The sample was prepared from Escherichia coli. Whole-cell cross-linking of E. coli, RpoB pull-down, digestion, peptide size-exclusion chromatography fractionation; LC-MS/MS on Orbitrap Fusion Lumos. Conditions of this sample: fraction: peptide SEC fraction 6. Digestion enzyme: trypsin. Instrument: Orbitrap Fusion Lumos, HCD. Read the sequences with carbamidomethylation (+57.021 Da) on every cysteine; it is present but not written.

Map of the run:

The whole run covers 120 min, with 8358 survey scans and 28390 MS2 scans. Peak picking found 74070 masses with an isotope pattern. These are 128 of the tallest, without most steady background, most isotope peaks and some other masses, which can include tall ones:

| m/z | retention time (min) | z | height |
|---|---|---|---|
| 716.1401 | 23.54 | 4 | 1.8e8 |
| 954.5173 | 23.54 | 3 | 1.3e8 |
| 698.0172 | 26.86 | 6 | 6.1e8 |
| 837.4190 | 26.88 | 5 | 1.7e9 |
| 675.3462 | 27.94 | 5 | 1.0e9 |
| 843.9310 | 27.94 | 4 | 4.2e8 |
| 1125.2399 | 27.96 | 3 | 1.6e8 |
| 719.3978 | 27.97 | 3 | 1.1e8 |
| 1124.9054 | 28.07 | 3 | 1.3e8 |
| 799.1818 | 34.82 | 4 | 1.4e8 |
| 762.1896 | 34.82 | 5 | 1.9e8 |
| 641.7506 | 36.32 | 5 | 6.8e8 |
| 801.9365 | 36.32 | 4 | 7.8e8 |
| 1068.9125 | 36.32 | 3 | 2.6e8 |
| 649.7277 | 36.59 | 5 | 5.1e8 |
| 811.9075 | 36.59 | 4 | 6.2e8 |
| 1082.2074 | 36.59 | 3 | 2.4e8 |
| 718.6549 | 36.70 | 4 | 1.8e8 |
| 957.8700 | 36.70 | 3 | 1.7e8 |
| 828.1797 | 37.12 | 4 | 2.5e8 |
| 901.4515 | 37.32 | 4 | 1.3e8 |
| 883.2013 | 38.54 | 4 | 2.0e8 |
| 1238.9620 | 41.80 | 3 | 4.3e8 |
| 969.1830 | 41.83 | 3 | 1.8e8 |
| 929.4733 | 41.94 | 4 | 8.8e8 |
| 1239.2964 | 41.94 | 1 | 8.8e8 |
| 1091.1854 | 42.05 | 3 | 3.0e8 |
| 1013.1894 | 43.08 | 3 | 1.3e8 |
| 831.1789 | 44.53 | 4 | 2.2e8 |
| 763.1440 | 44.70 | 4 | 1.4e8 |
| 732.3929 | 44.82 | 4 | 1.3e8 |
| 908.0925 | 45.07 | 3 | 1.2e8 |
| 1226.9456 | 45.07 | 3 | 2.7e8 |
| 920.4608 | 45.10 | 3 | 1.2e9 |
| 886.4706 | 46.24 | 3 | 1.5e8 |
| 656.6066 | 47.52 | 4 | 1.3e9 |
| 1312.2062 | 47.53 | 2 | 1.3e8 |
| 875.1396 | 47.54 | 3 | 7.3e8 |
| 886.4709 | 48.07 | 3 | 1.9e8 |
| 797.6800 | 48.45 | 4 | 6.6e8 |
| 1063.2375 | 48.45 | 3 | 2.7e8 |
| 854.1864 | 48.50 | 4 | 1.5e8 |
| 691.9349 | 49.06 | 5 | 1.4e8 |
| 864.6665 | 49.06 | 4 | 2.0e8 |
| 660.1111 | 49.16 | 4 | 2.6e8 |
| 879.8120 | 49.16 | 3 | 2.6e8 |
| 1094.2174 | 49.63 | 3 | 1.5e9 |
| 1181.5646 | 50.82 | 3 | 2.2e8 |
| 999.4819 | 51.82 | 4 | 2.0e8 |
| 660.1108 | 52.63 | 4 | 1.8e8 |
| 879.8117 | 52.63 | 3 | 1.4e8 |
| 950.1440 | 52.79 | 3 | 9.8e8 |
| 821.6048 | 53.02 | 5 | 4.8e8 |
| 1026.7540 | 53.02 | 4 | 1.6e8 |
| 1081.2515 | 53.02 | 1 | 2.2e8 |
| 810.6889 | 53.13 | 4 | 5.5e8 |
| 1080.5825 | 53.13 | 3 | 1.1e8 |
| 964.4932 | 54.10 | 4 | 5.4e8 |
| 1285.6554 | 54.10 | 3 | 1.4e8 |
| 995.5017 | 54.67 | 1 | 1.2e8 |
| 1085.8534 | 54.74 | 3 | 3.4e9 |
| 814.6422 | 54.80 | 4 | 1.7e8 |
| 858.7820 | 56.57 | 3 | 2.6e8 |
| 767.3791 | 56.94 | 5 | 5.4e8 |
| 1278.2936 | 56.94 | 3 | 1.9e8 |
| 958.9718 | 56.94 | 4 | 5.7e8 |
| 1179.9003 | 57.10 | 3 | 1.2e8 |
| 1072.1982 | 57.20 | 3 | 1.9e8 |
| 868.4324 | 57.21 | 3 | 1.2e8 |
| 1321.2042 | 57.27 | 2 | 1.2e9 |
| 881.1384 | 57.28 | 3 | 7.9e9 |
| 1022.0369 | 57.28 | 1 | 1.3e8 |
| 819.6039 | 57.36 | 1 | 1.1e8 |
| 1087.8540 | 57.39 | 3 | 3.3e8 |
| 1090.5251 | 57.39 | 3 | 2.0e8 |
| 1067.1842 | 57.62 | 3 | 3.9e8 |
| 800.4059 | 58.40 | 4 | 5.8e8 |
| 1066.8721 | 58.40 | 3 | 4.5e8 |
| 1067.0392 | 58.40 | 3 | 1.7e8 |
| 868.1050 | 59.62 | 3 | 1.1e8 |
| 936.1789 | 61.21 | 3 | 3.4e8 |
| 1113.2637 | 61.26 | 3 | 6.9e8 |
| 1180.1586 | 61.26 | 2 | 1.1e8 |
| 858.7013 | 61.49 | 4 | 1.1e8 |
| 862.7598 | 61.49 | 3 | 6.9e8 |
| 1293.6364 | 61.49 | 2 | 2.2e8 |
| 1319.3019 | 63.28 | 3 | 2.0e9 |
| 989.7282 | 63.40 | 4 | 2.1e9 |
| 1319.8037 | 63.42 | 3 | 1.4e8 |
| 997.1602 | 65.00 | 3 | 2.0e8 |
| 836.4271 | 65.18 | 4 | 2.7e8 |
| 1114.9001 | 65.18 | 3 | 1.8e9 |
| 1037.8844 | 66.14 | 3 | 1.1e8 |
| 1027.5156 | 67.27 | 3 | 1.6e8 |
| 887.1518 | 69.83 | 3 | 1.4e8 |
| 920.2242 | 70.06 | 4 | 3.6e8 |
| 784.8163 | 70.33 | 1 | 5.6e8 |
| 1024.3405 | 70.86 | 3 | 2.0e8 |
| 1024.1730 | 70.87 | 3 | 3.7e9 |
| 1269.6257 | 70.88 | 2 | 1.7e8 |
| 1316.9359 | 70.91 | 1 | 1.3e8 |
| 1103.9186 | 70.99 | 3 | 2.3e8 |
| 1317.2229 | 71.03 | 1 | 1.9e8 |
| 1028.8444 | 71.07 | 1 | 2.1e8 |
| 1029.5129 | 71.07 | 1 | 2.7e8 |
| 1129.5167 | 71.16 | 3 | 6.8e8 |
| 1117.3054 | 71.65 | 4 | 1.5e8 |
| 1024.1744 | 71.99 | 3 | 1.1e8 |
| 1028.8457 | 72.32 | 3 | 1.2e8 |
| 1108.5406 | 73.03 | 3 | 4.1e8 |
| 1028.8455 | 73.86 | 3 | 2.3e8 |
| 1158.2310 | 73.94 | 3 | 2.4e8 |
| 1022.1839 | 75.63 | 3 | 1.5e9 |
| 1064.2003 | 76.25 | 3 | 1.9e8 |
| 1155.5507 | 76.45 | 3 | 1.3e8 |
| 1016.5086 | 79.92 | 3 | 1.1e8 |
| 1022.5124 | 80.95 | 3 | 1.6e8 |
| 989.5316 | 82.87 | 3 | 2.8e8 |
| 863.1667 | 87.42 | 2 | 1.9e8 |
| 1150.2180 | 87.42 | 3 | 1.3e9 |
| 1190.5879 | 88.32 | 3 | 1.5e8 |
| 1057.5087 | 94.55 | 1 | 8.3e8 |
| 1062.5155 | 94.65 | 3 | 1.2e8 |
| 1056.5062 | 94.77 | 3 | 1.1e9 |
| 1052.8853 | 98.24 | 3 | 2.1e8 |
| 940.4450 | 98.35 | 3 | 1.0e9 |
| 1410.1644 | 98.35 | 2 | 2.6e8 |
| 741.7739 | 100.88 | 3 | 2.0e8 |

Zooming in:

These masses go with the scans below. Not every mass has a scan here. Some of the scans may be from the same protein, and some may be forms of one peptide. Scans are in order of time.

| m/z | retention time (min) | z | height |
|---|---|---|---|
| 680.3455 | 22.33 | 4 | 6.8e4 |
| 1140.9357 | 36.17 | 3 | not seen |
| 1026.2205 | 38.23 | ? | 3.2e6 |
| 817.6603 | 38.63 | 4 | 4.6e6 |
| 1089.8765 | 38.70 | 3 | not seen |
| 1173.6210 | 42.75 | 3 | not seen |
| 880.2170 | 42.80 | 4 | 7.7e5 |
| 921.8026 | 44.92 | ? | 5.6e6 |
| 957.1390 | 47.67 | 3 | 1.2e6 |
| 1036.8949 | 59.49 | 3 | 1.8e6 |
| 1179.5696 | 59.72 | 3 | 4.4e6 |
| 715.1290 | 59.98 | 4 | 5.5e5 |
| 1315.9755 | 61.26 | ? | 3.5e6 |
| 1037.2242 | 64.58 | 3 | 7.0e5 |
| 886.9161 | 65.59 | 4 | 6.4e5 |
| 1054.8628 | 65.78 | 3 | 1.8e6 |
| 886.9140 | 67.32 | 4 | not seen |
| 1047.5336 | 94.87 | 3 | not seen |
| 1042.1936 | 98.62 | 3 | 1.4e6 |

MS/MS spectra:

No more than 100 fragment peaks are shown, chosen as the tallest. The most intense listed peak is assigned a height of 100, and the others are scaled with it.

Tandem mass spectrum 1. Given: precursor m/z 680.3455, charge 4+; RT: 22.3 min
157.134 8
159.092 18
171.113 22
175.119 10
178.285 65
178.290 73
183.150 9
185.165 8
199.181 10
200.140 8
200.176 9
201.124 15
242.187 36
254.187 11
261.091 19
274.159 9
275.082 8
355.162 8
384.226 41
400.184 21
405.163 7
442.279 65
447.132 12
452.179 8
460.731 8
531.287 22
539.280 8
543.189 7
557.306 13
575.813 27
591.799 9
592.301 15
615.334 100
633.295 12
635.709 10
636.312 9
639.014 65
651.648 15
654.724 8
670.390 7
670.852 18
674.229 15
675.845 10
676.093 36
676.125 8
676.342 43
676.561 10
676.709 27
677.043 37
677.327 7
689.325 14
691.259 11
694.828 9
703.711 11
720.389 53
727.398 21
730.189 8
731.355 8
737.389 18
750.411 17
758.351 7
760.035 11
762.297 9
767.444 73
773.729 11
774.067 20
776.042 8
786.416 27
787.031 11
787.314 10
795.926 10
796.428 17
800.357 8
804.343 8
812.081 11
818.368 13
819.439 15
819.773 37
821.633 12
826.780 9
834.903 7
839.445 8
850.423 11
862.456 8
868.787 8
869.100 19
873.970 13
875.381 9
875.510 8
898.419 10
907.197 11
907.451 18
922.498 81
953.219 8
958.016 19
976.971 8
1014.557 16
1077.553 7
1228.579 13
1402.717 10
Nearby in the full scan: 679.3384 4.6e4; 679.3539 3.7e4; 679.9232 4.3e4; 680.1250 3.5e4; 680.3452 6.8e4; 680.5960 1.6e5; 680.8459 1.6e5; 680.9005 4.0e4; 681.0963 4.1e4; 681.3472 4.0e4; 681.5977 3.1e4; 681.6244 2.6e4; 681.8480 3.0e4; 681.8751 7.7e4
Annotation: 175.119: y_1, 442.279: y_4, 557.306: y_5, 670.390: y_6, 767.444: y_7, 384.226: y_7++, 670.852: y_12++, 727.398: y_13++, 795.926: y_14++, 873.970: y_16++, 922.498: y_17++, 615.334: y_17+++, 958.016: y_18++, 639.014: y_18+++, 1014.557: y_19++, 676.709: y_19+++, 720.389: y_20+++, 773.729: y_21+++, 869.100: y_24+++, 171.113: b_2, 400.184: b_4, 691.259: b_6, 804.343: b_7, 875.381: b_8, 633.295: b_12++, 750.411: y_7-NH3, 543.189: b_5-NH3, 674.229: b_6-NH3, 787.314: b_7-NH3, 675.845: prec-H2O++++, 676.093: prec-NH3++++, 275.082: int(NC), 405.163: int(CML), 447.132: int(GDNC), 676.342: prec-NH3++++ isotope, 677.043: y_19+++ isotope, 774.067: y_21+++ isotope, 796.428: y_14++ isotope
Suggested sequence: IGDNCMLAPGVHIYTATHPIDPVAR (secure, 99%)

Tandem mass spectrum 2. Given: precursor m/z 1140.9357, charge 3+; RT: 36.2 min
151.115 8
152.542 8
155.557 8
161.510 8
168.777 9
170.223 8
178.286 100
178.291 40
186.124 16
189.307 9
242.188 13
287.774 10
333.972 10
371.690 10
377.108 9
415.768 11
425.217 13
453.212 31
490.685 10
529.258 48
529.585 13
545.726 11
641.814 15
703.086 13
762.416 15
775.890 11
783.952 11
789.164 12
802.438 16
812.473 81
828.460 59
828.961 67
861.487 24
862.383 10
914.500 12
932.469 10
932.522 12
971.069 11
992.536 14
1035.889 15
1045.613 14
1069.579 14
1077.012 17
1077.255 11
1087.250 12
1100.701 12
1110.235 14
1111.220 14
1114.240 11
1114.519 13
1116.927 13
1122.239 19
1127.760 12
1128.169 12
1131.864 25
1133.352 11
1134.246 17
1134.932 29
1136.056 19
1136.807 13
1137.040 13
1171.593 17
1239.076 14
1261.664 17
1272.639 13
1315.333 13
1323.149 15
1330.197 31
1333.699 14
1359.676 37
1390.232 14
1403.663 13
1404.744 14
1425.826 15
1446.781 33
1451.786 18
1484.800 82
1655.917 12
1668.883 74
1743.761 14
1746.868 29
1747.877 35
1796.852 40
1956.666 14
Annotation: 529.258: y_4, 1171.593: y_11, 1272.639: y_12, 1359.676: y_13, 1668.883: y_16, 1330.197: y_25++, 1484.800: y_28++, 1035.889: y_29+++, 453.212: b_4, 762.416: b_7, 861.487: b_8, 932.522: b_9, 1045.613: b_10, 1333.699: b_12, 1404.744: b_13, 1261.664: b_24++, 1390.232: b_27++, 1446.781: b_28++, 775.890: b_14-NH3++, 425.217: a_4, 1134.932: prec-H2O+++
Suggested sequence: VTDHPLVVALCQAYGKPLVSTSANLSGLPPCR (probable, 90%)

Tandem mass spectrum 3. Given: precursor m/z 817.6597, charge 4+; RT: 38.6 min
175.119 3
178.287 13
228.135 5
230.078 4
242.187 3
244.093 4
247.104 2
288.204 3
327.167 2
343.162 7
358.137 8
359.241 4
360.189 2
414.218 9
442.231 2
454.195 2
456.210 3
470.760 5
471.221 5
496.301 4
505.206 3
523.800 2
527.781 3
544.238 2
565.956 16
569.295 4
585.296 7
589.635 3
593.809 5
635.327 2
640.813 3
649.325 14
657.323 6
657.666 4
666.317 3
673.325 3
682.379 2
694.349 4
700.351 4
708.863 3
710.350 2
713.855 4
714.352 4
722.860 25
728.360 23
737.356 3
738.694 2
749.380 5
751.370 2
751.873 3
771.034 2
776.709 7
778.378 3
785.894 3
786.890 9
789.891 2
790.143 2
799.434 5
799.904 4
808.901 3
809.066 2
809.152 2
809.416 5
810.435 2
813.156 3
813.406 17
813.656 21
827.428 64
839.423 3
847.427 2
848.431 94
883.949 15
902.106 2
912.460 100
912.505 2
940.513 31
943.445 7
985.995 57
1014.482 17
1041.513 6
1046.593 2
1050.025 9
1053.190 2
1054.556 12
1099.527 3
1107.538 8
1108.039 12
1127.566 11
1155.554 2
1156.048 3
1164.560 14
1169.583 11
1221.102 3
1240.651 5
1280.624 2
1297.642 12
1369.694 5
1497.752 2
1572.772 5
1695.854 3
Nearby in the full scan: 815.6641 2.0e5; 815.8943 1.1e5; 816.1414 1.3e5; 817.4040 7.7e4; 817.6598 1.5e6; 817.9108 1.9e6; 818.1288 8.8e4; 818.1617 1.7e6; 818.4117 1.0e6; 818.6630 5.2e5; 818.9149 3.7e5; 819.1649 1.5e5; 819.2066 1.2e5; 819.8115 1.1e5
Annotation: 175.119: y_1, 288.204: y_2, 359.241: y_3, 496.301: y_4, 943.445: y_8, 1014.482: y_9, 1127.566: y_10, 1240.651: y_11, 1369.694: y_12, 1497.752: y_14, 749.380: y_14++, 799.904: y_15++, 1695.854: y_16, 848.431: y_16++, 565.956: y_16+++, 883.949: y_17++, 589.635: y_17+++, 912.460: y_18++, 985.995: y_19++, 657.666: y_19+++, 1050.025: y_20++, 700.351: y_20+++, 1107.538: y_21++, 738.694: y_21+++, 1164.560: y_22++, 776.709: y_22+++, 1221.102: y_23++, 847.427: y_24+++, 544.238: b_4, 657.323: b_5, 728.360: b_6, 827.428: b_7, 414.218: b_7++, 940.513: b_8, 470.760: b_8++, 1054.556: b_9, 527.781: b_9++, 1169.583: b_10, 585.296: b_10++, 1297.642: b_11, 649.325: b_11++, 722.860: b_12++, 751.370: b_13++, 1572.772: b_14, 786.890: b_14++, 839.423: y_16-H2O++, 1041.513: y_20-NH3++, 1155.554: y_22-H2O++, 1156.048: y_22-NH3++, 710.350: b_6-H2O, 809.416: b_7-H2O, 1280.624: b_11-NH3, 640.813: b_11-NH3++, 713.855: b_12-H2O++, 714.352: b_12-NH3++, 778.378: b_14-NH3++, 799.434: a_7, 813.156: prec-H2O++++, 813.406: prec-NH3++++, 228.135: int(IN), 230.078: int(ND), 244.093: int(DQ), 327.167: int(GAPT), 343.162: int(IND), 358.137: int(NDQ), 442.231: int(VIND), 456.210: int(PTGAE), 471.221: int(INDQ), 505.206: int(NDQF), 569.295: int(PTGAEL), 751.873: b_13++ isotope, 813.656: prec-NH3++++ isotope, 1108.039: y_21++ isotope
Suggested sequence: EREELAVINDQFGAPTGAELLADCTAHAIR (secure, 99%)

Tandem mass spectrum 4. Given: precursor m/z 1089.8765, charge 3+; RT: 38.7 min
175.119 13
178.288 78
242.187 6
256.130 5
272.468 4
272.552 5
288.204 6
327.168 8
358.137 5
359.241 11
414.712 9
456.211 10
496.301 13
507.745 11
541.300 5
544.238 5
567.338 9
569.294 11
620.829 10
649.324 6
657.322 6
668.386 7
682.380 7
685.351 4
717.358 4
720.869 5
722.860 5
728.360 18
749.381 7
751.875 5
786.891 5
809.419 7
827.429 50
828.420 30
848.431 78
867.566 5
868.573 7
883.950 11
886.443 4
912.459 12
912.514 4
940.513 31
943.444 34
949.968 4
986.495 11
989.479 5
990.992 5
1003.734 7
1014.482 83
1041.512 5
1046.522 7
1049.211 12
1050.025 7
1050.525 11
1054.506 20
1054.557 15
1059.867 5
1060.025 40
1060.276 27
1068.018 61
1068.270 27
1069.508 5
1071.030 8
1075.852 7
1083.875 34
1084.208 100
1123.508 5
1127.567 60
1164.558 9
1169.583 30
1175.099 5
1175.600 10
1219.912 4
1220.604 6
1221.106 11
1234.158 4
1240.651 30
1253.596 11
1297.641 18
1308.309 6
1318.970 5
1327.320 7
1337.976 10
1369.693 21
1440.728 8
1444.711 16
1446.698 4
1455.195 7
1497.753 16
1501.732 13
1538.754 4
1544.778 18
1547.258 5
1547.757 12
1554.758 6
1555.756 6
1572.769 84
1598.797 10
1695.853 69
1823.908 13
Same neutral mass as scan 3, at another charge and at about the same time. Recurring here: that scan's y_14++, y_16, y_16++, y_17++, y_18++, y_20++, y_22++ and y_23++.
Annotation: 175.119: y_1, 288.204: y_2, 359.241: y_3, 496.301: y_4, 567.338: y_5, 668.386: y_6, 828.420: y_7, 414.712: y_7++, 943.444: y_8, 1014.482: y_9, 507.745: y_9++, 1127.567: y_10, 1240.651: y_11, 620.829: y_11++, 1369.693: y_12, 685.351: y_12++, 1440.728: y_13, 720.869: y_13++, 1497.753: y_14, 749.381: y_14++, 1598.797: y_15, 1695.853: y_16, 848.431: y_16++, 883.950: y_17++, 1823.908: y_18, 912.459: y_18++, 1050.025: y_20++, 1164.558: y_22++, 1221.106: y_23++, 544.238: b_4, 657.322: b_5, 728.360: b_6, 827.429: b_7, 940.513: b_8, 1054.557: b_9, 1169.583: b_10, 1297.641: b_11, 649.324: b_11++, 1444.711: b_12, 722.860: b_12++, 1501.732: b_13, 1572.769: b_14, 786.891: b_14++, 949.968: b_18++, 1071.030: b_20++, 1220.604: b_23++, 1455.195: b_27++, 1547.258: b_29++, 1041.512: y_20-NH3++, 809.419: b_7-H2O, 1554.758: b_14-H2O, 1555.756: b_14-NH3, 1538.754: b_29-NH3++, 912.514: a_8, 1544.778: a_14, 1083.875: prec-H2O+++, 1084.208: prec-NH3+++, 256.130: int(PTG), 327.168: int(GAPT), 358.137: int(NDQ), 456.211: int(PTGAE), 569.294: int(PTGAEL), 1050.525: y_20++ isotope, 1547.757: b_29++ isotope
Suggested sequence: EREELAVINDQFGAPTGAELLADCTAHAIR (secure, 99%)

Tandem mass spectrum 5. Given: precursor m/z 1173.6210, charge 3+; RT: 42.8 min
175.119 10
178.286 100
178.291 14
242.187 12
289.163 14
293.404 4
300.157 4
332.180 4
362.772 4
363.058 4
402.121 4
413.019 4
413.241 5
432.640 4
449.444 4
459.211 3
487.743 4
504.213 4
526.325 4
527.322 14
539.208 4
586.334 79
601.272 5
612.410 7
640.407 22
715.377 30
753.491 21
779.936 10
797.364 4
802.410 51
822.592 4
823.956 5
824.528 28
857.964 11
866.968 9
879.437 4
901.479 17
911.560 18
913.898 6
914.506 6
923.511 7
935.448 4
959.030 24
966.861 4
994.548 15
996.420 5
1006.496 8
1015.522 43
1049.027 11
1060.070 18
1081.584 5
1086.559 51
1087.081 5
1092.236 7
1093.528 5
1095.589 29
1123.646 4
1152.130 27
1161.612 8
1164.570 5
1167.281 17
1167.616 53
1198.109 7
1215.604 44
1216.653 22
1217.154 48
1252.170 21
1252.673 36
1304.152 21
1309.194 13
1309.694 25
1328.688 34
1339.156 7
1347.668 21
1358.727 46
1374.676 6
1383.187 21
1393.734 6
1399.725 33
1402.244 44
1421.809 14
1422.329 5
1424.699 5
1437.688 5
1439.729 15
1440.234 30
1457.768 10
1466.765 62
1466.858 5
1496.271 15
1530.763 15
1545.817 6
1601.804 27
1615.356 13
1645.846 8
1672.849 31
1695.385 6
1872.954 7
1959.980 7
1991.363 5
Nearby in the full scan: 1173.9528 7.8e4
Annotation: 175.119: y_1, 289.163: y_2, 586.334: y_5, 715.377: y_6, 802.410: y_7, 901.479: y_8, 1015.522: y_9, 1086.559: y_10, 1215.604: y_11, 1328.688: y_12, 1399.725: y_13, 1530.763: y_14, 1601.804: y_15, 1672.849: y_16, 1872.954: y_18, 1959.980: y_19, 1049.027: y_20++, 1198.109: y_23++, 1304.152: y_25++, 1347.668: y_26++, 1383.187: y_27++, 1439.729: y_28++, 1496.271: y_29++, 1545.817: y_30++, 1645.846: y_32++, 1695.385: y_33++, 527.322: b_5, 640.407: b_6, 753.491: b_7, 824.528: b_8, 911.560: b_9, 1123.646: b_11, 1421.809: b_14, 779.936: b_15++, 866.968: b_17++, 923.511: b_18++, 959.030: b_19++, 994.548: b_20++, 1060.070: b_21++, 1095.589: b_22++, 1152.130: b_23++, 1216.653: b_24++, 1252.170: b_25++, 1309.194: b_26++, 1358.727: b_27++, 1402.244: b_28++, 1466.765: b_29++, 1615.356: b_32++, 1339.156: y_26-NH3++, 1374.676: y_27-NH3++, 857.964: b_17-H2O++, 914.506: b_18-H2O++, 1087.081: b_22-NH3++, 1393.734: b_28-NH3++, 1457.768: b_29-H2O++, 612.410: a_6, 1167.281: prec-H2O+++, 1167.616: prec-NH3+++, 300.157: int(VAE), 413.241: int(AEVI), 1217.154: b_24++ isotope, 1252.673: b_25++ isotope, 1309.694: b_26++ isotope, 1440.234: y_28++ isotope
Suggested sequence: KVAEVILASPDNAIHSSIAAMALEANVSEPTVNR picked at isotope +1 (secure, 99%)

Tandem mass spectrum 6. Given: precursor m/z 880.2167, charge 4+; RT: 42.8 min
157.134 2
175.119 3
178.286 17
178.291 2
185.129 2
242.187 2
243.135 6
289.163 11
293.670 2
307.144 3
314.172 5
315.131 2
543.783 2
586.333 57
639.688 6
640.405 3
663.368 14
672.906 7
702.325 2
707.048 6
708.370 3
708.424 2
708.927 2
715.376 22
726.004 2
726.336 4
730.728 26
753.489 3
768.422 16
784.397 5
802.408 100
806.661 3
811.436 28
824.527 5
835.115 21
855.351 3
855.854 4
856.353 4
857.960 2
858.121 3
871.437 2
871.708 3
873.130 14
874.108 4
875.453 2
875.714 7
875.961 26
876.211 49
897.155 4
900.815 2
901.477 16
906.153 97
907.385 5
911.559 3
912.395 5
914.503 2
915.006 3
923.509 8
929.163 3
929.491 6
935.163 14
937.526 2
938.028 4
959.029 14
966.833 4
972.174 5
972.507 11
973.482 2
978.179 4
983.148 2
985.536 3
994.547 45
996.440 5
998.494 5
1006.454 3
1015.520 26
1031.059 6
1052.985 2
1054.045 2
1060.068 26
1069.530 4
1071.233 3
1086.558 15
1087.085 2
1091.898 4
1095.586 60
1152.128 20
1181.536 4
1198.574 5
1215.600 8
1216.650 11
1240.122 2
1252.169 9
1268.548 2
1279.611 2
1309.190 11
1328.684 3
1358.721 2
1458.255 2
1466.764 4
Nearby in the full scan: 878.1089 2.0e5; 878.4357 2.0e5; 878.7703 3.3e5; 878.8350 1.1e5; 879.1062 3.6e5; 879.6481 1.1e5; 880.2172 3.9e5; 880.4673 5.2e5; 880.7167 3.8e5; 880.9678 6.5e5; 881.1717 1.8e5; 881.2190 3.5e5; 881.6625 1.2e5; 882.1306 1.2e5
Annotation: 175.119: y_1, 289.163: y_2, 586.333: y_5, 293.670: y_5++, 715.376: y_6, 802.408: y_7, 901.477: y_8, 1015.520: y_9, 1086.558: y_10, 543.783: y_10++, 1215.600: y_11, 1328.684: y_12, 640.405: b_6, 753.489: b_7, 824.527: b_8, 911.559: b_9, 923.509: b_18++, 959.029: b_19++, 639.688: b_19+++, 994.547: b_20++, 663.368: b_20+++, 1060.068: b_21++, 707.048: b_21+++, 1095.586: b_22++, 730.728: b_22+++, 1152.128: b_23++, 768.422: b_23+++, 1216.650: b_24++, 811.436: b_24+++, 1252.169: b_25++, 835.115: b_25+++, 1309.190: b_26++, 873.130: b_26+++, 1358.721: b_27++, 906.153: b_27+++, 935.163: b_28+++, 1466.764: b_29++, 978.179: b_29+++, 784.397: y_7-H2O, 998.494: y_9-NH3, 1069.530: y_10-NH3, 1198.574: y_11-NH3, 857.960: b_17-H2O++, 914.503: b_18-H2O++, 985.536: b_20-H2O++, 1458.255: b_29-NH3++, 875.714: prec-H2O++++, 875.961: prec-NH3++++, 157.134: int(LA-CO), 185.129: int(LA), 243.135: int(LE), 314.172: int(ALE), 315.131: int(EAN), 876.211: prec-NH3++++ isotope, 915.006: b_18-H2O++ isotope
Suggested sequence: KVAEVILASPDNAIHSSIAAMALEANVSEPTVNR (secure, 99%)

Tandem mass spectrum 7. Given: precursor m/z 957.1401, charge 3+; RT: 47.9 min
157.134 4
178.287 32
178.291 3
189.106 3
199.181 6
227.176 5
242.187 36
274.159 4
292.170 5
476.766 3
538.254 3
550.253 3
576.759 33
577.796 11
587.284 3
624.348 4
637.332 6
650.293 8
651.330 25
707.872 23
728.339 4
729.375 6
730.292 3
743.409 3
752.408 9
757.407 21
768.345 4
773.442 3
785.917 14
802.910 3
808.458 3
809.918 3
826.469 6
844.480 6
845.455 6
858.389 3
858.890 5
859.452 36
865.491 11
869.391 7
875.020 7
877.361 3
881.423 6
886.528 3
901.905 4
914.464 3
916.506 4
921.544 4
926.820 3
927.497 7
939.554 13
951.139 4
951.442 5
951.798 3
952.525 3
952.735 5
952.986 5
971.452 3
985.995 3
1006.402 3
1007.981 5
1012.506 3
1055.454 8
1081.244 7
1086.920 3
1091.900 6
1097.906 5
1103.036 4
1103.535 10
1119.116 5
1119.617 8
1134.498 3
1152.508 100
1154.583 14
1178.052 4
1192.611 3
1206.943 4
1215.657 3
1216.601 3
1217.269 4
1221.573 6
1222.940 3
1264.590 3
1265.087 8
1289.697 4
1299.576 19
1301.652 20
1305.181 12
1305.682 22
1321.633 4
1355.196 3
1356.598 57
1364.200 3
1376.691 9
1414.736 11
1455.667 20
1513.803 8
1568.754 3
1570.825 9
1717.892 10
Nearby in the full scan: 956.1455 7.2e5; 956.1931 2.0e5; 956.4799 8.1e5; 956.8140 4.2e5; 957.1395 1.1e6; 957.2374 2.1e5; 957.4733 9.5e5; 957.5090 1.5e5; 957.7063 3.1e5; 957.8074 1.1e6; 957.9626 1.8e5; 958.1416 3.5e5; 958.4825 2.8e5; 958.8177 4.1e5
Annotation: 538.254: y_4, 768.345: y_6, 869.391: y_7, 1055.454: y_9, 1152.508: y_10, 576.759: y_10++, 1299.576: y_11, 650.293: y_11++, 1356.598: y_12, 1455.667: y_13, 728.339: y_13++, 1568.754: y_14, 624.348: b_6, 752.408: b_7, 865.491: b_8, 952.525: b_9, 476.766: b_9++, 1154.583: b_11, 577.796: b_11++, 1301.652: b_12, 651.330: b_12++, 1414.736: b_13, 707.872: b_13++, 1513.803: b_14, 757.407: b_14++, 1570.825: b_15, 785.917: b_15++, 1717.892: b_16, 859.452: b_16++, 1134.498: y_10-H2O, 951.139: prec-H2O+++
Suggested sequence: AARPDIQISSDFIVGFPGETTEDFEK (secure, 99%)

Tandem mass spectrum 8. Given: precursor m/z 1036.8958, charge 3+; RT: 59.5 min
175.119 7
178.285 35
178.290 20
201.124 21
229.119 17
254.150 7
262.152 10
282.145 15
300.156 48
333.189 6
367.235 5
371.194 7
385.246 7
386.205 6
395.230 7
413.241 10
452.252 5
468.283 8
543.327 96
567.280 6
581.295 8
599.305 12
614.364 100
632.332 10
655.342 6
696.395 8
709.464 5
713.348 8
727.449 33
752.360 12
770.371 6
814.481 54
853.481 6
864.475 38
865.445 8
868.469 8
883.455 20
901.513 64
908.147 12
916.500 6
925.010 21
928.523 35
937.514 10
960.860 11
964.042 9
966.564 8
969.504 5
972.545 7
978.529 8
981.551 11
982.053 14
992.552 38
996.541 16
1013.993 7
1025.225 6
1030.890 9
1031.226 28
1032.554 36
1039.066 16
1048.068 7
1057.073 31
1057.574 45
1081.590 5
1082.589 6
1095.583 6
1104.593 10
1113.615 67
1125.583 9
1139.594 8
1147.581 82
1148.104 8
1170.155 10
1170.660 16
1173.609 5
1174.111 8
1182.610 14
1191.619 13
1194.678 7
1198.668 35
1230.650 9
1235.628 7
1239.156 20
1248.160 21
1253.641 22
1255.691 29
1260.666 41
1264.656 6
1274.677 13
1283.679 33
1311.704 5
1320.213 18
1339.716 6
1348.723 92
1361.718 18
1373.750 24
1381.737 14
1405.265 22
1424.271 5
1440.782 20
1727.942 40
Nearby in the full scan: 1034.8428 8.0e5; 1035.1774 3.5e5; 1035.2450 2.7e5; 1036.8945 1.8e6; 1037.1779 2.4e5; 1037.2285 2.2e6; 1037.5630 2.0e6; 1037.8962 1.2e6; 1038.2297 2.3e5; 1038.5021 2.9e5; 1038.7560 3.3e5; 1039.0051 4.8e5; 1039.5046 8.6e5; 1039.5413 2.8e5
Annotation: 175.119: y_1, 262.152: y_2, 333.189: y_3, 543.327: y_5, 614.364: y_6, 727.449: y_7, 814.481: y_8, 901.513: y_9, 1032.554: y_10, 1147.581: y_11, 1260.666: y_12, 1373.750: y_13, 1727.942: y_17, 864.475: y_17++, 928.523: y_18++, 964.042: y_19++, 992.552: y_20++, 1057.073: y_21++, 1113.615: y_22++, 1170.155: y_23++, 1198.668: y_24++, 1255.691: y_25++, 1320.213: y_26++, 1348.723: y_27++, 1405.265: y_28++, 1440.782: y_29++, 960.860: y_29+++, 229.119: b_2, 300.156: b_3, 413.241: b_4, 599.305: b_6, 713.348: b_7, 770.371: b_8, 883.455: b_9, 996.541: b_10, 1125.583: b_11, 1182.610: b_12, 1253.641: b_13, 1381.737: b_14, 868.469: b_18++, 925.010: b_19++, 981.551: b_20++, 1039.066: b_21++, 1104.593: b_22++, 1148.104: b_23++, 1191.619: b_24++, 1248.160: b_25++, 1283.679: b_26++, 1424.271: b_29++, 1048.068: y_21-H2O++, 1311.704: y_26-NH3++, 1339.716: y_27-H2O++, 282.145: b_3-H2O, 395.230: b_4-H2O, 452.252: b_5-H2O, 581.295: b_6-H2O, 752.360: b_8-H2O, 865.445: b_9-H2O, 978.529: b_10-H2O, 1235.628: b_13-H2O, 916.500: b_19-NH3++, 972.545: b_20-H2O++, 1095.583: b_22-H2O++, 1139.594: b_23-NH3++, 1239.156: b_25-H2O++, 1274.677: b_26-H2O++, 201.124: a_2, 385.246: a_4, 1030.890: prec-H2O+++, 1031.226: prec-NH3+++, 371.194: int(ALGE), 386.205: int(EGAK), 468.283: int(PGTVL), 982.053: b_20++ isotope, 1057.574: y_21++ isotope, 1170.660: y_23++ isotope
Suggested sequence: EVALGENGIIEGAKPGTVLIDMSSIAPLASR (secure, 99%)

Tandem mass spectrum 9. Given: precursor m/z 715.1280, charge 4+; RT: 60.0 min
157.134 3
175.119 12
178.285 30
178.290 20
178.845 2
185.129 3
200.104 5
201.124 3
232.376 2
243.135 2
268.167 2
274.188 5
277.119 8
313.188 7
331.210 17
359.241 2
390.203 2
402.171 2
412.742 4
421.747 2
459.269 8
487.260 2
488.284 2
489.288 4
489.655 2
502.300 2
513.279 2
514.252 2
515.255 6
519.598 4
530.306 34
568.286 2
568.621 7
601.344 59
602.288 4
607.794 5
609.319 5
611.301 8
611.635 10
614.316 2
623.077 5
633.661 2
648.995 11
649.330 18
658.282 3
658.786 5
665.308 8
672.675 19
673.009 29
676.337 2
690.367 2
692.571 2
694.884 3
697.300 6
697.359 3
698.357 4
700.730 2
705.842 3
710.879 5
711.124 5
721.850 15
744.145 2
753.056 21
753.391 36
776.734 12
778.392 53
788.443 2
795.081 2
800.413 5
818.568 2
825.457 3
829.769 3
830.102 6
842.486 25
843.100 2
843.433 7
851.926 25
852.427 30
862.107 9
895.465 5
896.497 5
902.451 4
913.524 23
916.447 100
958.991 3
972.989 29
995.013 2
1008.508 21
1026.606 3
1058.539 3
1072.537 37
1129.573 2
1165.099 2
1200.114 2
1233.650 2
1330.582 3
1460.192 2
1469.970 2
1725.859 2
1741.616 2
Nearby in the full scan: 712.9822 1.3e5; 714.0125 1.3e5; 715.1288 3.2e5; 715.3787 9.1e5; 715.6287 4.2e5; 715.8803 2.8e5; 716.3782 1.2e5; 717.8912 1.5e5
Annotation: 175.119: y_1, 274.188: y_2, 331.210: y_3, 459.269: y_4, 530.306: y_5, 601.344: y_6, 842.486: y_8, 421.747: y_8++, 913.524: y_9, 1026.606: y_10, 607.794: b_11++, 665.308: b_12++, 721.850: b_13++, 778.392: b_14++, 851.926: b_15++, 568.286: b_15+++, 916.447: b_16++, 611.301: b_16+++, 972.989: b_17++, 648.995: b_17+++, 1008.508: b_18++, 672.675: b_18+++, 1072.537: b_19++, 753.056: b_20+++, 776.734: b_21+++, 1200.114: b_22++, 800.413: b_22+++, 843.100: b_23+++, 862.107: b_24+++, 513.279: y_5-NH3, 825.457: y_8-NH3, 896.497: y_9-NH3, 157.134: int(IA-CO), 185.129: int(IA), 200.104: int(AQ), 243.135: int(EI), 277.119: int(FE), 313.188: int(IAQ), 390.203: int(LFE), 611.635: b_16+++ isotope, 649.330: b_17+++ isotope, 673.009: b_18+++ isotope, 753.391: b_20+++ isotope, 852.427: b_15++ isotope
Suggested sequence: TRGEEVSRPSDDILFEIAQLAAQGVR (secure, 99%)

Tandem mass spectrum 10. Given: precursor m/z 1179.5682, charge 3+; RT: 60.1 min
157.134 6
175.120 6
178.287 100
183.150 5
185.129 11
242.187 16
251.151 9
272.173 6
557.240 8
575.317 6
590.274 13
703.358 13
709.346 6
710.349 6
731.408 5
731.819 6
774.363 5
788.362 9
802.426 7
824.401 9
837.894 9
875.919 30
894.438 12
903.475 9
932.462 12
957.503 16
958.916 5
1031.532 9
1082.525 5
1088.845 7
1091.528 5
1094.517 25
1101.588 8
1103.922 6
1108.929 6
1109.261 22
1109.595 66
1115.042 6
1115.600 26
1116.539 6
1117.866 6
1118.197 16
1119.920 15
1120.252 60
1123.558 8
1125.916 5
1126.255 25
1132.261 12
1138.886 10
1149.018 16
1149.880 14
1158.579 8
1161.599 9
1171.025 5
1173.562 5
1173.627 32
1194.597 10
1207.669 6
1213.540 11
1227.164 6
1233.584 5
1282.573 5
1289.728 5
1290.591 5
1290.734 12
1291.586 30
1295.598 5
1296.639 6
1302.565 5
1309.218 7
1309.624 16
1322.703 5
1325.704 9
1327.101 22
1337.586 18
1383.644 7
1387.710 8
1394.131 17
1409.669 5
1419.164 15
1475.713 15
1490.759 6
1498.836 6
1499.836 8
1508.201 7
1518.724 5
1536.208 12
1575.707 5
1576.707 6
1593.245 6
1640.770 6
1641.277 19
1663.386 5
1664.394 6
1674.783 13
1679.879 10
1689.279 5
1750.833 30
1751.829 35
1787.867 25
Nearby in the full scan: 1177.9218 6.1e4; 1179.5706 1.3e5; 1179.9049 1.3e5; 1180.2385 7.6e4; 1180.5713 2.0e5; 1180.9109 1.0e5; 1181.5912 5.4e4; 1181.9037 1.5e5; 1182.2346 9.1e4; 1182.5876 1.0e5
Annotation: -
Suggested sequence: not identified

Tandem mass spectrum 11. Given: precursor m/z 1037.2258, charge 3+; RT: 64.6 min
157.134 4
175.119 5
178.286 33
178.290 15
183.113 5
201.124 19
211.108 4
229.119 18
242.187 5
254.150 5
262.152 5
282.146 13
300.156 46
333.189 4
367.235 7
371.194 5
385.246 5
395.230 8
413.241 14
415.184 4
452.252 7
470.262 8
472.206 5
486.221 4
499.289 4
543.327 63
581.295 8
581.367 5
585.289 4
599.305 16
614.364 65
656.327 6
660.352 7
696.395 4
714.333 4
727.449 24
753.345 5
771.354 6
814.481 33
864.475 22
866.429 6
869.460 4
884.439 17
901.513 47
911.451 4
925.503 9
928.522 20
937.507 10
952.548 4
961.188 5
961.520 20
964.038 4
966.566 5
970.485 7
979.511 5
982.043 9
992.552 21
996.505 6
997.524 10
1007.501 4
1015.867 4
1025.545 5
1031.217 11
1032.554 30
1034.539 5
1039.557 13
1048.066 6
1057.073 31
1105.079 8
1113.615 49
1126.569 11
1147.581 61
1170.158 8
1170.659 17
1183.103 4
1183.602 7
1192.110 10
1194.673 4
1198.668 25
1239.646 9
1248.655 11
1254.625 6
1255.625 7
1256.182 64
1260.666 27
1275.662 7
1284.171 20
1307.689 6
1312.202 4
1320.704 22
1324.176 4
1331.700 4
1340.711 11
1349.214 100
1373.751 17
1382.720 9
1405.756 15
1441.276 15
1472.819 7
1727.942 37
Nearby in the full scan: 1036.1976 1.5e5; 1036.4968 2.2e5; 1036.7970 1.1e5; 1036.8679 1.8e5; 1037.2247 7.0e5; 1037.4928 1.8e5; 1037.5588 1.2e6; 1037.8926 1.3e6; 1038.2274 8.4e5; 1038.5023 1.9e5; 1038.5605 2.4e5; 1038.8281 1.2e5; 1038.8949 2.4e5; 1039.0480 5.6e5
Relative to scan 8, this peptide measures about 0.99 Da heavier. The peaks in common include that scan's y_17++, y_18++, y_19++, y_20++, y_21++, y_22++, y_23++ and y_24++. Shifted by that mass: that scan's b_7 to 714.333, b_8 to 771.354, b_9 to 884.439, b_10 to 997.524, b_11 to 1126.569.
Annotation: 175.119: y_1, 262.152: y_2, 333.189: y_3, 543.327: y_5, 614.364: y_6, 727.449: y_7, 814.481: y_8, 901.513: y_9, 1032.554: y_10, 1147.581: y_11, 1260.666: y_12, 1373.751: y_13, 1472.819: y_14, 1727.942: y_17, 864.475: y_17++, 928.522: y_18++, 964.038: y_19++, 992.552: y_20++, 1057.073: y_21++, 1113.615: y_22++, 1170.158: y_23++, 1198.668: y_24++, 1256.182: y_25++, 1320.704: y_26++, 1349.214: y_27++, 1405.756: y_28++, 937.507: y_28+++, 1441.276: y_29++, 961.188: y_29+++, 229.119: b_2, 300.156: b_3, 413.241: b_4, 470.262: b_5, 599.305: b_6, 714.333: b_7, 771.354: b_8, 884.439: b_9, 997.524: b_10, 1126.569: b_11, 1254.625: b_13, 1382.720: b_14, 925.503: b_19++, 982.043: b_20++, 1039.557: b_21++, 1105.079: b_22++, 1192.110: b_24++, 1248.655: b_25++, 1284.171: b_26++, 1048.066: y_21-H2O++, 1312.202: y_26-NH3++, 1340.711: y_27-NH3++, 211.108: b_2-H2O, 282.146: b_3-H2O, 395.230: b_4-H2O, 452.252: b_5-H2O, 581.295: b_6-H2O, 753.345: b_8-H2O, 866.429: b_9-H2O, 979.511: b_10-H2O, 1183.103: b_24-H2O++, 1239.646: b_25-H2O++, 1275.662: b_26-NH3++, 1324.176: b_27-NH3++, 201.124: a_2, 385.246: a_4, 1031.217: prec-H2O+++, 371.194: int(ALGE), 415.184: int(LGEN(deam)), 581.367: int(PGTVLI), 1170.659: y_23++ isotope, 1183.602: b_24-H2O++ isotope, 1255.625: b_13 isotope
Suggested sequence: EVALGEN(deam)GIIEGAKPGTVLIDMSSIAPLASR (secure, 99%)

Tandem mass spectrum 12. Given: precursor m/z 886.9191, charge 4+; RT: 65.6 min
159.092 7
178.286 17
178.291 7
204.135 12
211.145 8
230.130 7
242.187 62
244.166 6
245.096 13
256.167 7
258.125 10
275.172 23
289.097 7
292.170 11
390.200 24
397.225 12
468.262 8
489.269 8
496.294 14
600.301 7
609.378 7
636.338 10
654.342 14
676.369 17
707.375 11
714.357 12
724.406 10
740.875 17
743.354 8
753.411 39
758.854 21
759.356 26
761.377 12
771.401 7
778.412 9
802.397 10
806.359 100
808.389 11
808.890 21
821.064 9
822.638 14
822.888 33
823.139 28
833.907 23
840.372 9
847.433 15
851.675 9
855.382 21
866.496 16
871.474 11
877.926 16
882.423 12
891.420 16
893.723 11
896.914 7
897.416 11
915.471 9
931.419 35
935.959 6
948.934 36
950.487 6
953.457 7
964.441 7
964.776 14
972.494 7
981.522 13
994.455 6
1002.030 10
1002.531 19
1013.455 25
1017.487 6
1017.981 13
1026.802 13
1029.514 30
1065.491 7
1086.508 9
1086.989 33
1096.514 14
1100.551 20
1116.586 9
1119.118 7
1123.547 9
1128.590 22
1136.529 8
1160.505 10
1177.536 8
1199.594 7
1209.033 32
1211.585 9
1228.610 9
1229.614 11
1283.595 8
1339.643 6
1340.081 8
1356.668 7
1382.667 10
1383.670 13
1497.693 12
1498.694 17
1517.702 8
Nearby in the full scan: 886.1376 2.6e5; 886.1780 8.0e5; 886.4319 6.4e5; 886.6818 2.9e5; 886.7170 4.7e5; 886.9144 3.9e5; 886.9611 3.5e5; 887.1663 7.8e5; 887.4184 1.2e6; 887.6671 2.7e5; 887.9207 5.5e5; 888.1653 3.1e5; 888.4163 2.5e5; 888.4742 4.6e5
Annotation: 244.166: y_2, 676.369: y_6, 950.487: y_8, 740.875: y_14++, 833.907: y_16++, 891.420: y_17++, 948.934: y_18++, 1013.455: y_19++, 1086.989: y_20++, 1160.505: y_21++, 1209.033: y_22++, 806.359: y_22+++, 855.382: y_23+++, 1340.081: y_24++, 893.723: y_24+++, 931.419: y_25+++, 964.441: y_26+++, 1096.514: y_29+++, 822.638: y_29++++, 258.125: b_2, 468.262: b_4, 654.342: b_5, 753.411: b_6, 866.496: b_7, 981.522: b_8, 1128.590: b_9, 636.338: b_5-H2O, 230.130: a_2, 397.225: int(PLW), 496.294: int(PLWV), 609.378: int(PLWVI), 724.406: int(PLWVID), 159.092: W immonium, 822.888: y_29++++ isotope, 823.139: y_29++++ 2nd isotope, 964.776: y_26+++ isotope
Suggested sequence: WAPLWVIDFPM(ox)FEDDGEGGLTAMHHPFTSPK (secure, 98%)

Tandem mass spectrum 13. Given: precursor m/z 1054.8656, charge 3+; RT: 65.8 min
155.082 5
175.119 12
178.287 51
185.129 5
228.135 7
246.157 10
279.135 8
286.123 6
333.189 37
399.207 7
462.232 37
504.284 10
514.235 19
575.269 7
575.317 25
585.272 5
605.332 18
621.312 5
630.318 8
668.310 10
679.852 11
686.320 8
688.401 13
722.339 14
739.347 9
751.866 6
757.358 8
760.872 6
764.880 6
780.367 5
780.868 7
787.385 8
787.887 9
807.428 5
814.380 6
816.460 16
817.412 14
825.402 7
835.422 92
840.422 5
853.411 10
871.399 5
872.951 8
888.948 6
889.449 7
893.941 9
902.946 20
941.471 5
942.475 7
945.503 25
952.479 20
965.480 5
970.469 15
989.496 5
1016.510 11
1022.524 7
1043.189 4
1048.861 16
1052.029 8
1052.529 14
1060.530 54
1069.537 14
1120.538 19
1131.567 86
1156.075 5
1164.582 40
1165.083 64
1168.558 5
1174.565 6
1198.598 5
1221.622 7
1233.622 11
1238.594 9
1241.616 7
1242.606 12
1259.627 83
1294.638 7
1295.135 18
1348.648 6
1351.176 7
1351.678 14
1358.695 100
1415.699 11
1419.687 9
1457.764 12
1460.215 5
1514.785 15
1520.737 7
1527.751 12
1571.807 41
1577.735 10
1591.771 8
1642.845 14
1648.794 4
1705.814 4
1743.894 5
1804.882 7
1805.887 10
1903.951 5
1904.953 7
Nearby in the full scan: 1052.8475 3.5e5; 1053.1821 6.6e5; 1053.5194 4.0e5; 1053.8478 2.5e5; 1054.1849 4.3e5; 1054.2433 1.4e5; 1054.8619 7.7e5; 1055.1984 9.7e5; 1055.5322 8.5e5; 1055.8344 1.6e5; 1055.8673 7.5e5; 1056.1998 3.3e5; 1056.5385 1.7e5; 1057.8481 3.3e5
Annotation: 175.119: y_1, 246.157: y_2, 333.189: y_3, 462.232: y_4, 575.317: y_5, 688.401: y_6, 816.460: y_7, 945.503: y_8, 1060.530: y_9, 1131.567: y_10, 1259.627: y_11, 630.318: y_11++, 1358.695: y_12, 679.852: y_12++, 1457.764: y_13, 1514.785: y_14, 1571.807: y_15, 1642.845: y_16, 1743.894: y_17, 965.480: y_19++, 1164.582: y_23++, 575.269: b_5, 722.339: b_6, 835.422: b_7, 989.496: b_9, 1120.538: b_10, 1233.622: b_11, 1348.648: b_12, 1419.687: b_13, 1520.737: b_14, 760.872: b_14++, 1591.771: b_15, 1648.794: b_16, 1705.814: b_17, 853.411: b_17++, 1804.882: b_18, 902.946: b_18++, 1903.951: b_19, 952.479: b_19++, 1016.510: b_20++, 1052.029: b_21++, 1294.638: b_25++, 1351.176: b_26++, 1415.699: b_27++, 1241.616: y_11-H2O, 1242.606: y_11-NH3, 621.312: y_11-H2O++, 1156.075: y_23-NH3++, 279.135: b_5-H2O++, 817.412: b_7-H2O, 751.866: b_14-H2O++, 787.385: b_15-H2O++, 893.941: b_18-H2O++, 807.428: a_7, 1048.861: prec-H2O+++, 155.082: int(PG), 228.135: int(VQ), 286.123: int(PGM), 399.207: int(LPGM), 504.284: int(KDFL), 514.235: int(PGMLD), 585.272: int(PGMLDA), 787.887: b_15-H2O++ isotope, 1052.529: b_21++ isotope, 1165.083: y_23++ isotope, 1295.135: b_25++ isotope, 1351.678: b_26++ isotope, 1805.887: b_18 isotope, 1904.953: b_19 isotope
Suggested sequence: TETKDFLPGMLDATAGGVVQADEQLLESAR (secure, 99%)

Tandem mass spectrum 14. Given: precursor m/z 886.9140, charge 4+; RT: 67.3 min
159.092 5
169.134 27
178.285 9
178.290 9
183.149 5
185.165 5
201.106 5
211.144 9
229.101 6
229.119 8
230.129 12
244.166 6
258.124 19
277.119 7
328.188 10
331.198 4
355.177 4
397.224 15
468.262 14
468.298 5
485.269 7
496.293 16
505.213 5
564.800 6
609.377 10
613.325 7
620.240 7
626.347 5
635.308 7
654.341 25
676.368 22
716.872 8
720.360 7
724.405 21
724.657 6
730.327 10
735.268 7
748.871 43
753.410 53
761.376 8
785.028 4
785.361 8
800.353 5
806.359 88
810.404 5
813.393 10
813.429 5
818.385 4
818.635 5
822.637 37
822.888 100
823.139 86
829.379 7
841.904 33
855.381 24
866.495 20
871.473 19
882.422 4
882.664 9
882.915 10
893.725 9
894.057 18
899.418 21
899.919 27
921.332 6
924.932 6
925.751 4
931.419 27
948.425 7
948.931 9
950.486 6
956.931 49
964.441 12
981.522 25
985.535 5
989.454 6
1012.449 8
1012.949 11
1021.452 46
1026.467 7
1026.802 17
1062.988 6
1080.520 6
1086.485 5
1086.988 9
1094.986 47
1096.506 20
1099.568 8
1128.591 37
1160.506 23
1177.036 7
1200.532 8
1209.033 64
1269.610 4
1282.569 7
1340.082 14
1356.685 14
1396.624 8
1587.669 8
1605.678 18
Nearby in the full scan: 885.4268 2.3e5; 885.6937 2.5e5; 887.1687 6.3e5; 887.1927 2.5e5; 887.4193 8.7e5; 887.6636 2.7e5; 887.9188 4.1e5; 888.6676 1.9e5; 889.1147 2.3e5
Same precursor as scan 12, but 2 min later. A modification may sit on another residue here, which would move the fragments between the two sites. Recurring here: that scan's y_22+++, y_23+++, y_24++, y_24+++, y_25+++, y_26+++, y_29+++ and y_29++++.
Annotation: 244.166: y_2, 331.198: y_3, 676.368: y_6, 813.429: y_7, 950.486: y_8, 1269.610: y_11, 635.308: y_11++, 720.360: y_13++, 748.871: y_14++, 813.393: y_15++, 841.904: y_16++, 899.418: y_17++, 956.931: y_18++, 1021.452: y_19++, 1094.986: y_20++, 730.327: y_20+++, 1160.506: y_21++, 1209.033: y_22++, 806.359: y_22+++, 1282.569: y_23++, 855.381: y_23+++, 1340.082: y_24++, 893.725: y_24+++, 1396.624: y_25++, 931.419: y_25+++, 964.441: y_26+++, 1026.467: y_27+++, 1096.506: y_29+++, 822.637: y_29++++, 258.124: b_2, 355.177: b_3, 468.262: b_4, 654.341: b_5, 753.410: b_6, 866.495: b_7, 981.522: b_8, 1128.591: b_9, 1356.685: b_11, 989.454: b_26+++, 716.872: y_14-CH4SO++, 924.932: y_18-CH4SO++, 948.425: y_18-NH3++, 1012.449: y_19-H2O++, 1062.988: y_20-CH4SO++, 1177.036: y_22-CH4SO++, 230.129: a_2, 626.347: a_5, 882.422: prec-H2O++++, 882.664: prec-NH3++++, 183.149: int(PL-CO), 201.106: int(PM-CO), 211.144: int(PL), 229.101: int(PM), 229.119: int(ID), 277.119: int(FE), 328.188: int(VID), 397.224: int(PLW), 496.293: int(PLWV), 505.213: int(PMFE), 609.377: int(PLWVI), 620.240: int(PMFED), 724.405: int(PLWVID), 735.268: int(PMFEDD), 159.092: W immonium, 822.888: y_29++++ isotope, 823.139: y_29++++ 2nd isotope, 882.915: prec-NH3++++ isotope, 894.057: y_24+++ isotope, 899.919: y_17++ isotope, 948.931: y_18-NH3++ isotope, 1012.949: y_19-H2O++ isotope, 1026.802: y_27+++ isotope
Suggested sequence: WAPLWVIDFPMFEDDGEGGLTAM(ox)HHPFTSPK (secure, 99%)

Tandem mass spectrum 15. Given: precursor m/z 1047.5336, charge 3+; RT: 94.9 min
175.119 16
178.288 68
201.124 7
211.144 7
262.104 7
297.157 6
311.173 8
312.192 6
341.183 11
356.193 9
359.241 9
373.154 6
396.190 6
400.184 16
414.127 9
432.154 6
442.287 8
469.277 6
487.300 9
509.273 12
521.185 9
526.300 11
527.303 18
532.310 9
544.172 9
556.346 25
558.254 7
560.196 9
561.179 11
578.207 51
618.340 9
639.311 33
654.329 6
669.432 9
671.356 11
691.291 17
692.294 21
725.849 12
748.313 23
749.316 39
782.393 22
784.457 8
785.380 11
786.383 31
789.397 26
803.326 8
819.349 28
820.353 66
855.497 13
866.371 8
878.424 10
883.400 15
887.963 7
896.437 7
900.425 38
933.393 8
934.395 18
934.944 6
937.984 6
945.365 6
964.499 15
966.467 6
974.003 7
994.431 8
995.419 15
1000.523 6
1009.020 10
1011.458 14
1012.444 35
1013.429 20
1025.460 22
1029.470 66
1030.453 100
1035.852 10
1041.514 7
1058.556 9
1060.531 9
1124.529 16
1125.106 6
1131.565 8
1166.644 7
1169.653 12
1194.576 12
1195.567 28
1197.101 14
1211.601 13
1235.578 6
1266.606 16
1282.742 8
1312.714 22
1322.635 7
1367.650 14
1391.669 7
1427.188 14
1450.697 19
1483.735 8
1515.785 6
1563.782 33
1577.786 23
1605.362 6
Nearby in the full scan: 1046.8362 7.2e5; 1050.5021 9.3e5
Annotation: 175.119: y_1, 359.241: y_3, 487.300: y_4, 618.340: y_5, 878.424: y_7, 1025.460: y_8, 1124.529: y_9, 1195.567: y_10, 1266.606: y_11, 1367.650: y_12, 1577.786: y_14, 789.397: y_14++, 974.003: y_18++, 1194.576: b_12, 1322.635: b_14, 1450.697: b_15, 725.849: b_15++, 1563.782: b_16, 782.393: b_16++, 937.984: b_19++, 1009.020: b_21++, 1058.556: b_22++, 1391.669: b_27++, 1427.188: b_28++, 1483.735: b_29++, 1060.531: y_9-CH4SO, 1131.565: y_10-CH4SO, 396.190: b_4-H2O, 964.499: b_20-H2O++, 201.124: a_2, 1041.514: prec-H2O+++, 312.192: int(PLT), 356.193: int(VGAQ)
Suggested sequence: DLANALDTSHGVGAQLPLTAAVM(ox)EMMQALR (probable, 85%)

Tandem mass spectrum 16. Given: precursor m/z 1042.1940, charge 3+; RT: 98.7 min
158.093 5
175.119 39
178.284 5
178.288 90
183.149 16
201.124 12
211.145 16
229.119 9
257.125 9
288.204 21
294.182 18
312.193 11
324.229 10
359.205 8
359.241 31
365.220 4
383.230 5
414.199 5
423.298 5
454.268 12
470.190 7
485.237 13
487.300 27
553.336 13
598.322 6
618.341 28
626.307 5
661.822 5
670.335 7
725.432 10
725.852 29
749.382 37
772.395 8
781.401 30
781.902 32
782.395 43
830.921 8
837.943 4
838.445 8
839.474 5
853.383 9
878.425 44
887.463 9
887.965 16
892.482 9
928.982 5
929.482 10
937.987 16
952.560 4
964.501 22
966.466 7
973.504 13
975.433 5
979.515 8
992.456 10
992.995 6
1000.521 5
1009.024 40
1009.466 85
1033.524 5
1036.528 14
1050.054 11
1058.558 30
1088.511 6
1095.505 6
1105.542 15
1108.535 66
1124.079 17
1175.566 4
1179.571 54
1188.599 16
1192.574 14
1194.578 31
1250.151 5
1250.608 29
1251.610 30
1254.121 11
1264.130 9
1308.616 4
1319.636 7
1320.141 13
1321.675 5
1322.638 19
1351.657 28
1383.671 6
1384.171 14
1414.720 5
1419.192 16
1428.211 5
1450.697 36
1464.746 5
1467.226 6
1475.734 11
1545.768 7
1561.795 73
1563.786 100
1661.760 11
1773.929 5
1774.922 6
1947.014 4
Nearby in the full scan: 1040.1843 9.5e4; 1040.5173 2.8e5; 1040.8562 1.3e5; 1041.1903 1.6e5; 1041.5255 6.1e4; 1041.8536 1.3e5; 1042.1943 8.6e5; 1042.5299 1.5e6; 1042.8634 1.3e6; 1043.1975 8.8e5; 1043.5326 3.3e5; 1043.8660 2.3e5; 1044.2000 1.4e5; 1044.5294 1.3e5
Relative to scan 15, the neutral mass is about 16.02 Da lighter. The peaks in common include that scan's b_19++, b_21++, b_22++, y_1, y_3, y_4, y_5 and y_7. Shifted by that mass, divided by the ion's charge: scan 15's b_27++ to 1383.671, b_28++ to 1419.192, b_29++ to 1475.734, y_9 to 1108.535, y_10 to 1179.571.
Annotation: 175.119: y_1, 288.204: y_2, 359.241: y_3, 487.300: y_4, 618.341: y_5, 749.382: y_6, 878.425: y_7, 1009.466: y_8, 1108.535: y_9, 1179.571: y_10, 1250.608: y_11, 1351.657: y_12, 1464.746: y_13, 1561.795: y_14, 781.401: y_14++, 837.943: y_15++, 1264.130: y_24++, 229.119: b_2, 414.199: b_4, 485.237: b_5, 598.322: b_6, 1095.505: b_11, 1194.578: b_12, 1251.610: b_13, 626.307: b_13++, 1322.638: b_14, 661.822: b_14++, 1450.697: b_15, 725.852: b_15++, 1563.786: b_16, 782.395: b_16++, 830.921: b_17++, 1773.929: b_18, 887.463: b_18++, 937.987: b_19++, 973.504: b_20++, 1009.024: b_21++, 1058.558: b_22++, 1124.079: b_23++, 1188.599: b_24++, 1254.121: b_25++, 1319.636: b_26++, 1383.671: b_27++, 1419.192: b_28++, 1475.734: b_29++, 158.093: y_1-NH3, 772.395: y_14-H2O++, 1545.768: b_16-H2O, 928.982: b_19-H2O++, 929.482: b_19-NH3++, 964.501: b_20-H2O++, 1050.054: b_22-NH3++, 1467.226: b_29-NH3++, 201.124: a_2, 1036.528: prec-NH3+++, 183.149: int(LP-CO), 211.145: int(LP), 257.125: int(ANA), 294.182: int(PLT-H2O), 312.193: int(PLT), 324.229: int(LPL), 383.230: int(PLTA), 454.268: int(PLTAA), 553.336: int(PLTAAV), 781.902: y_14++ isotope, 838.445: y_15++ isotope, 887.965: b_18++ isotope, 1320.141: b_26++ isotope, 1384.171: b_27++ isotope, 1774.922: b_18 isotope
Suggested sequence: DLANALDTSHGVGAQLPLTAAVMEMMQALR (secure, 99%)

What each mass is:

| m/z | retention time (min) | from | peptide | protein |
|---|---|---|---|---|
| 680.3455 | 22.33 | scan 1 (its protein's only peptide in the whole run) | IGDNCMLAPGVHIYTATHPIDPVAR | maa (rests on one peptide) |
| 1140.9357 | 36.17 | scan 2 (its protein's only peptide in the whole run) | VTDHPLVVALCQAYGKPLVSTSANLSGLPPCR | tsaC (rests on one peptide) |
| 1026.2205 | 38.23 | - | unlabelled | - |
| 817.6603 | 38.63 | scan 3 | EREELAVINDQFGAPTGAELLADCTAHAIR | rfbD |
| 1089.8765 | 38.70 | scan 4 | EREELAVINDQFGAPTGAELLADCTAHAIR | rfbD |
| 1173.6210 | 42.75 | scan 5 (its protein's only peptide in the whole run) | KVAEVILASPDNAIHSSIAAMALEANVSEPTVNR picked at isotope +1 | hexR (rests on one peptide) |
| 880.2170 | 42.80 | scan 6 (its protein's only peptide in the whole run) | KVAEVILASPDNAIHSSIAAMALEANVSEPTVNR | hexR (rests on one peptide) |
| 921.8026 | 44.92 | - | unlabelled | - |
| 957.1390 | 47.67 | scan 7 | AARPDIQISSDFIVGFPGETTEDFEK | miaB |
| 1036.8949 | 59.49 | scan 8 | EVALGENGIIEGAKPGTVLIDMSSIAPLASR | garR |
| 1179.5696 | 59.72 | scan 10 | unlabelled | - |
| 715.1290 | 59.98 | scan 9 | TRGEEVSRPSDDILFEIAQLAAQGVR | miaB |
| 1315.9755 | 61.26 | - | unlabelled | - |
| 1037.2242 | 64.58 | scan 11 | EVALGEN(deam)GIIEGAKPGTVLIDMSSIAPLASR | garR |
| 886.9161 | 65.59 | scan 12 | WAPLWVIDFPM(ox)FEDDGEGGLTAMHHPFTSPK | aspS |
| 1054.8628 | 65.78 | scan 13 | TETKDFLPGMLDATAGGVVQADEQLLESAR | yfcD |
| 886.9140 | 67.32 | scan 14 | WAPLWVIDFPMFEDDGEGGLTAM(ox)HHPFTSPK | aspS |
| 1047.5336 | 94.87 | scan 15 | DLANALDTSHGVGAQLPLTAAVM(ox)EMMQALR | garR |
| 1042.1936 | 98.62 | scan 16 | DLANALDTSHGVGAQLPLTAAVMEMMQALR | garR |

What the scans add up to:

- Scans 7 and 9: 2 peptides of tRNA-2-methylthio-N(6)-dimethylallyladenosine synthase (miaB, P0AEI3). These scans cover residues 169-194 and 295-320 of its 474 residues.
- Scans 8, 11, 15 and 16: 2 peptides of 2-hydroxy-3-oxopropionate reductase (garR, P0ABQ2). These scans cover residues 72-102 and 239-268 of its 294 residues.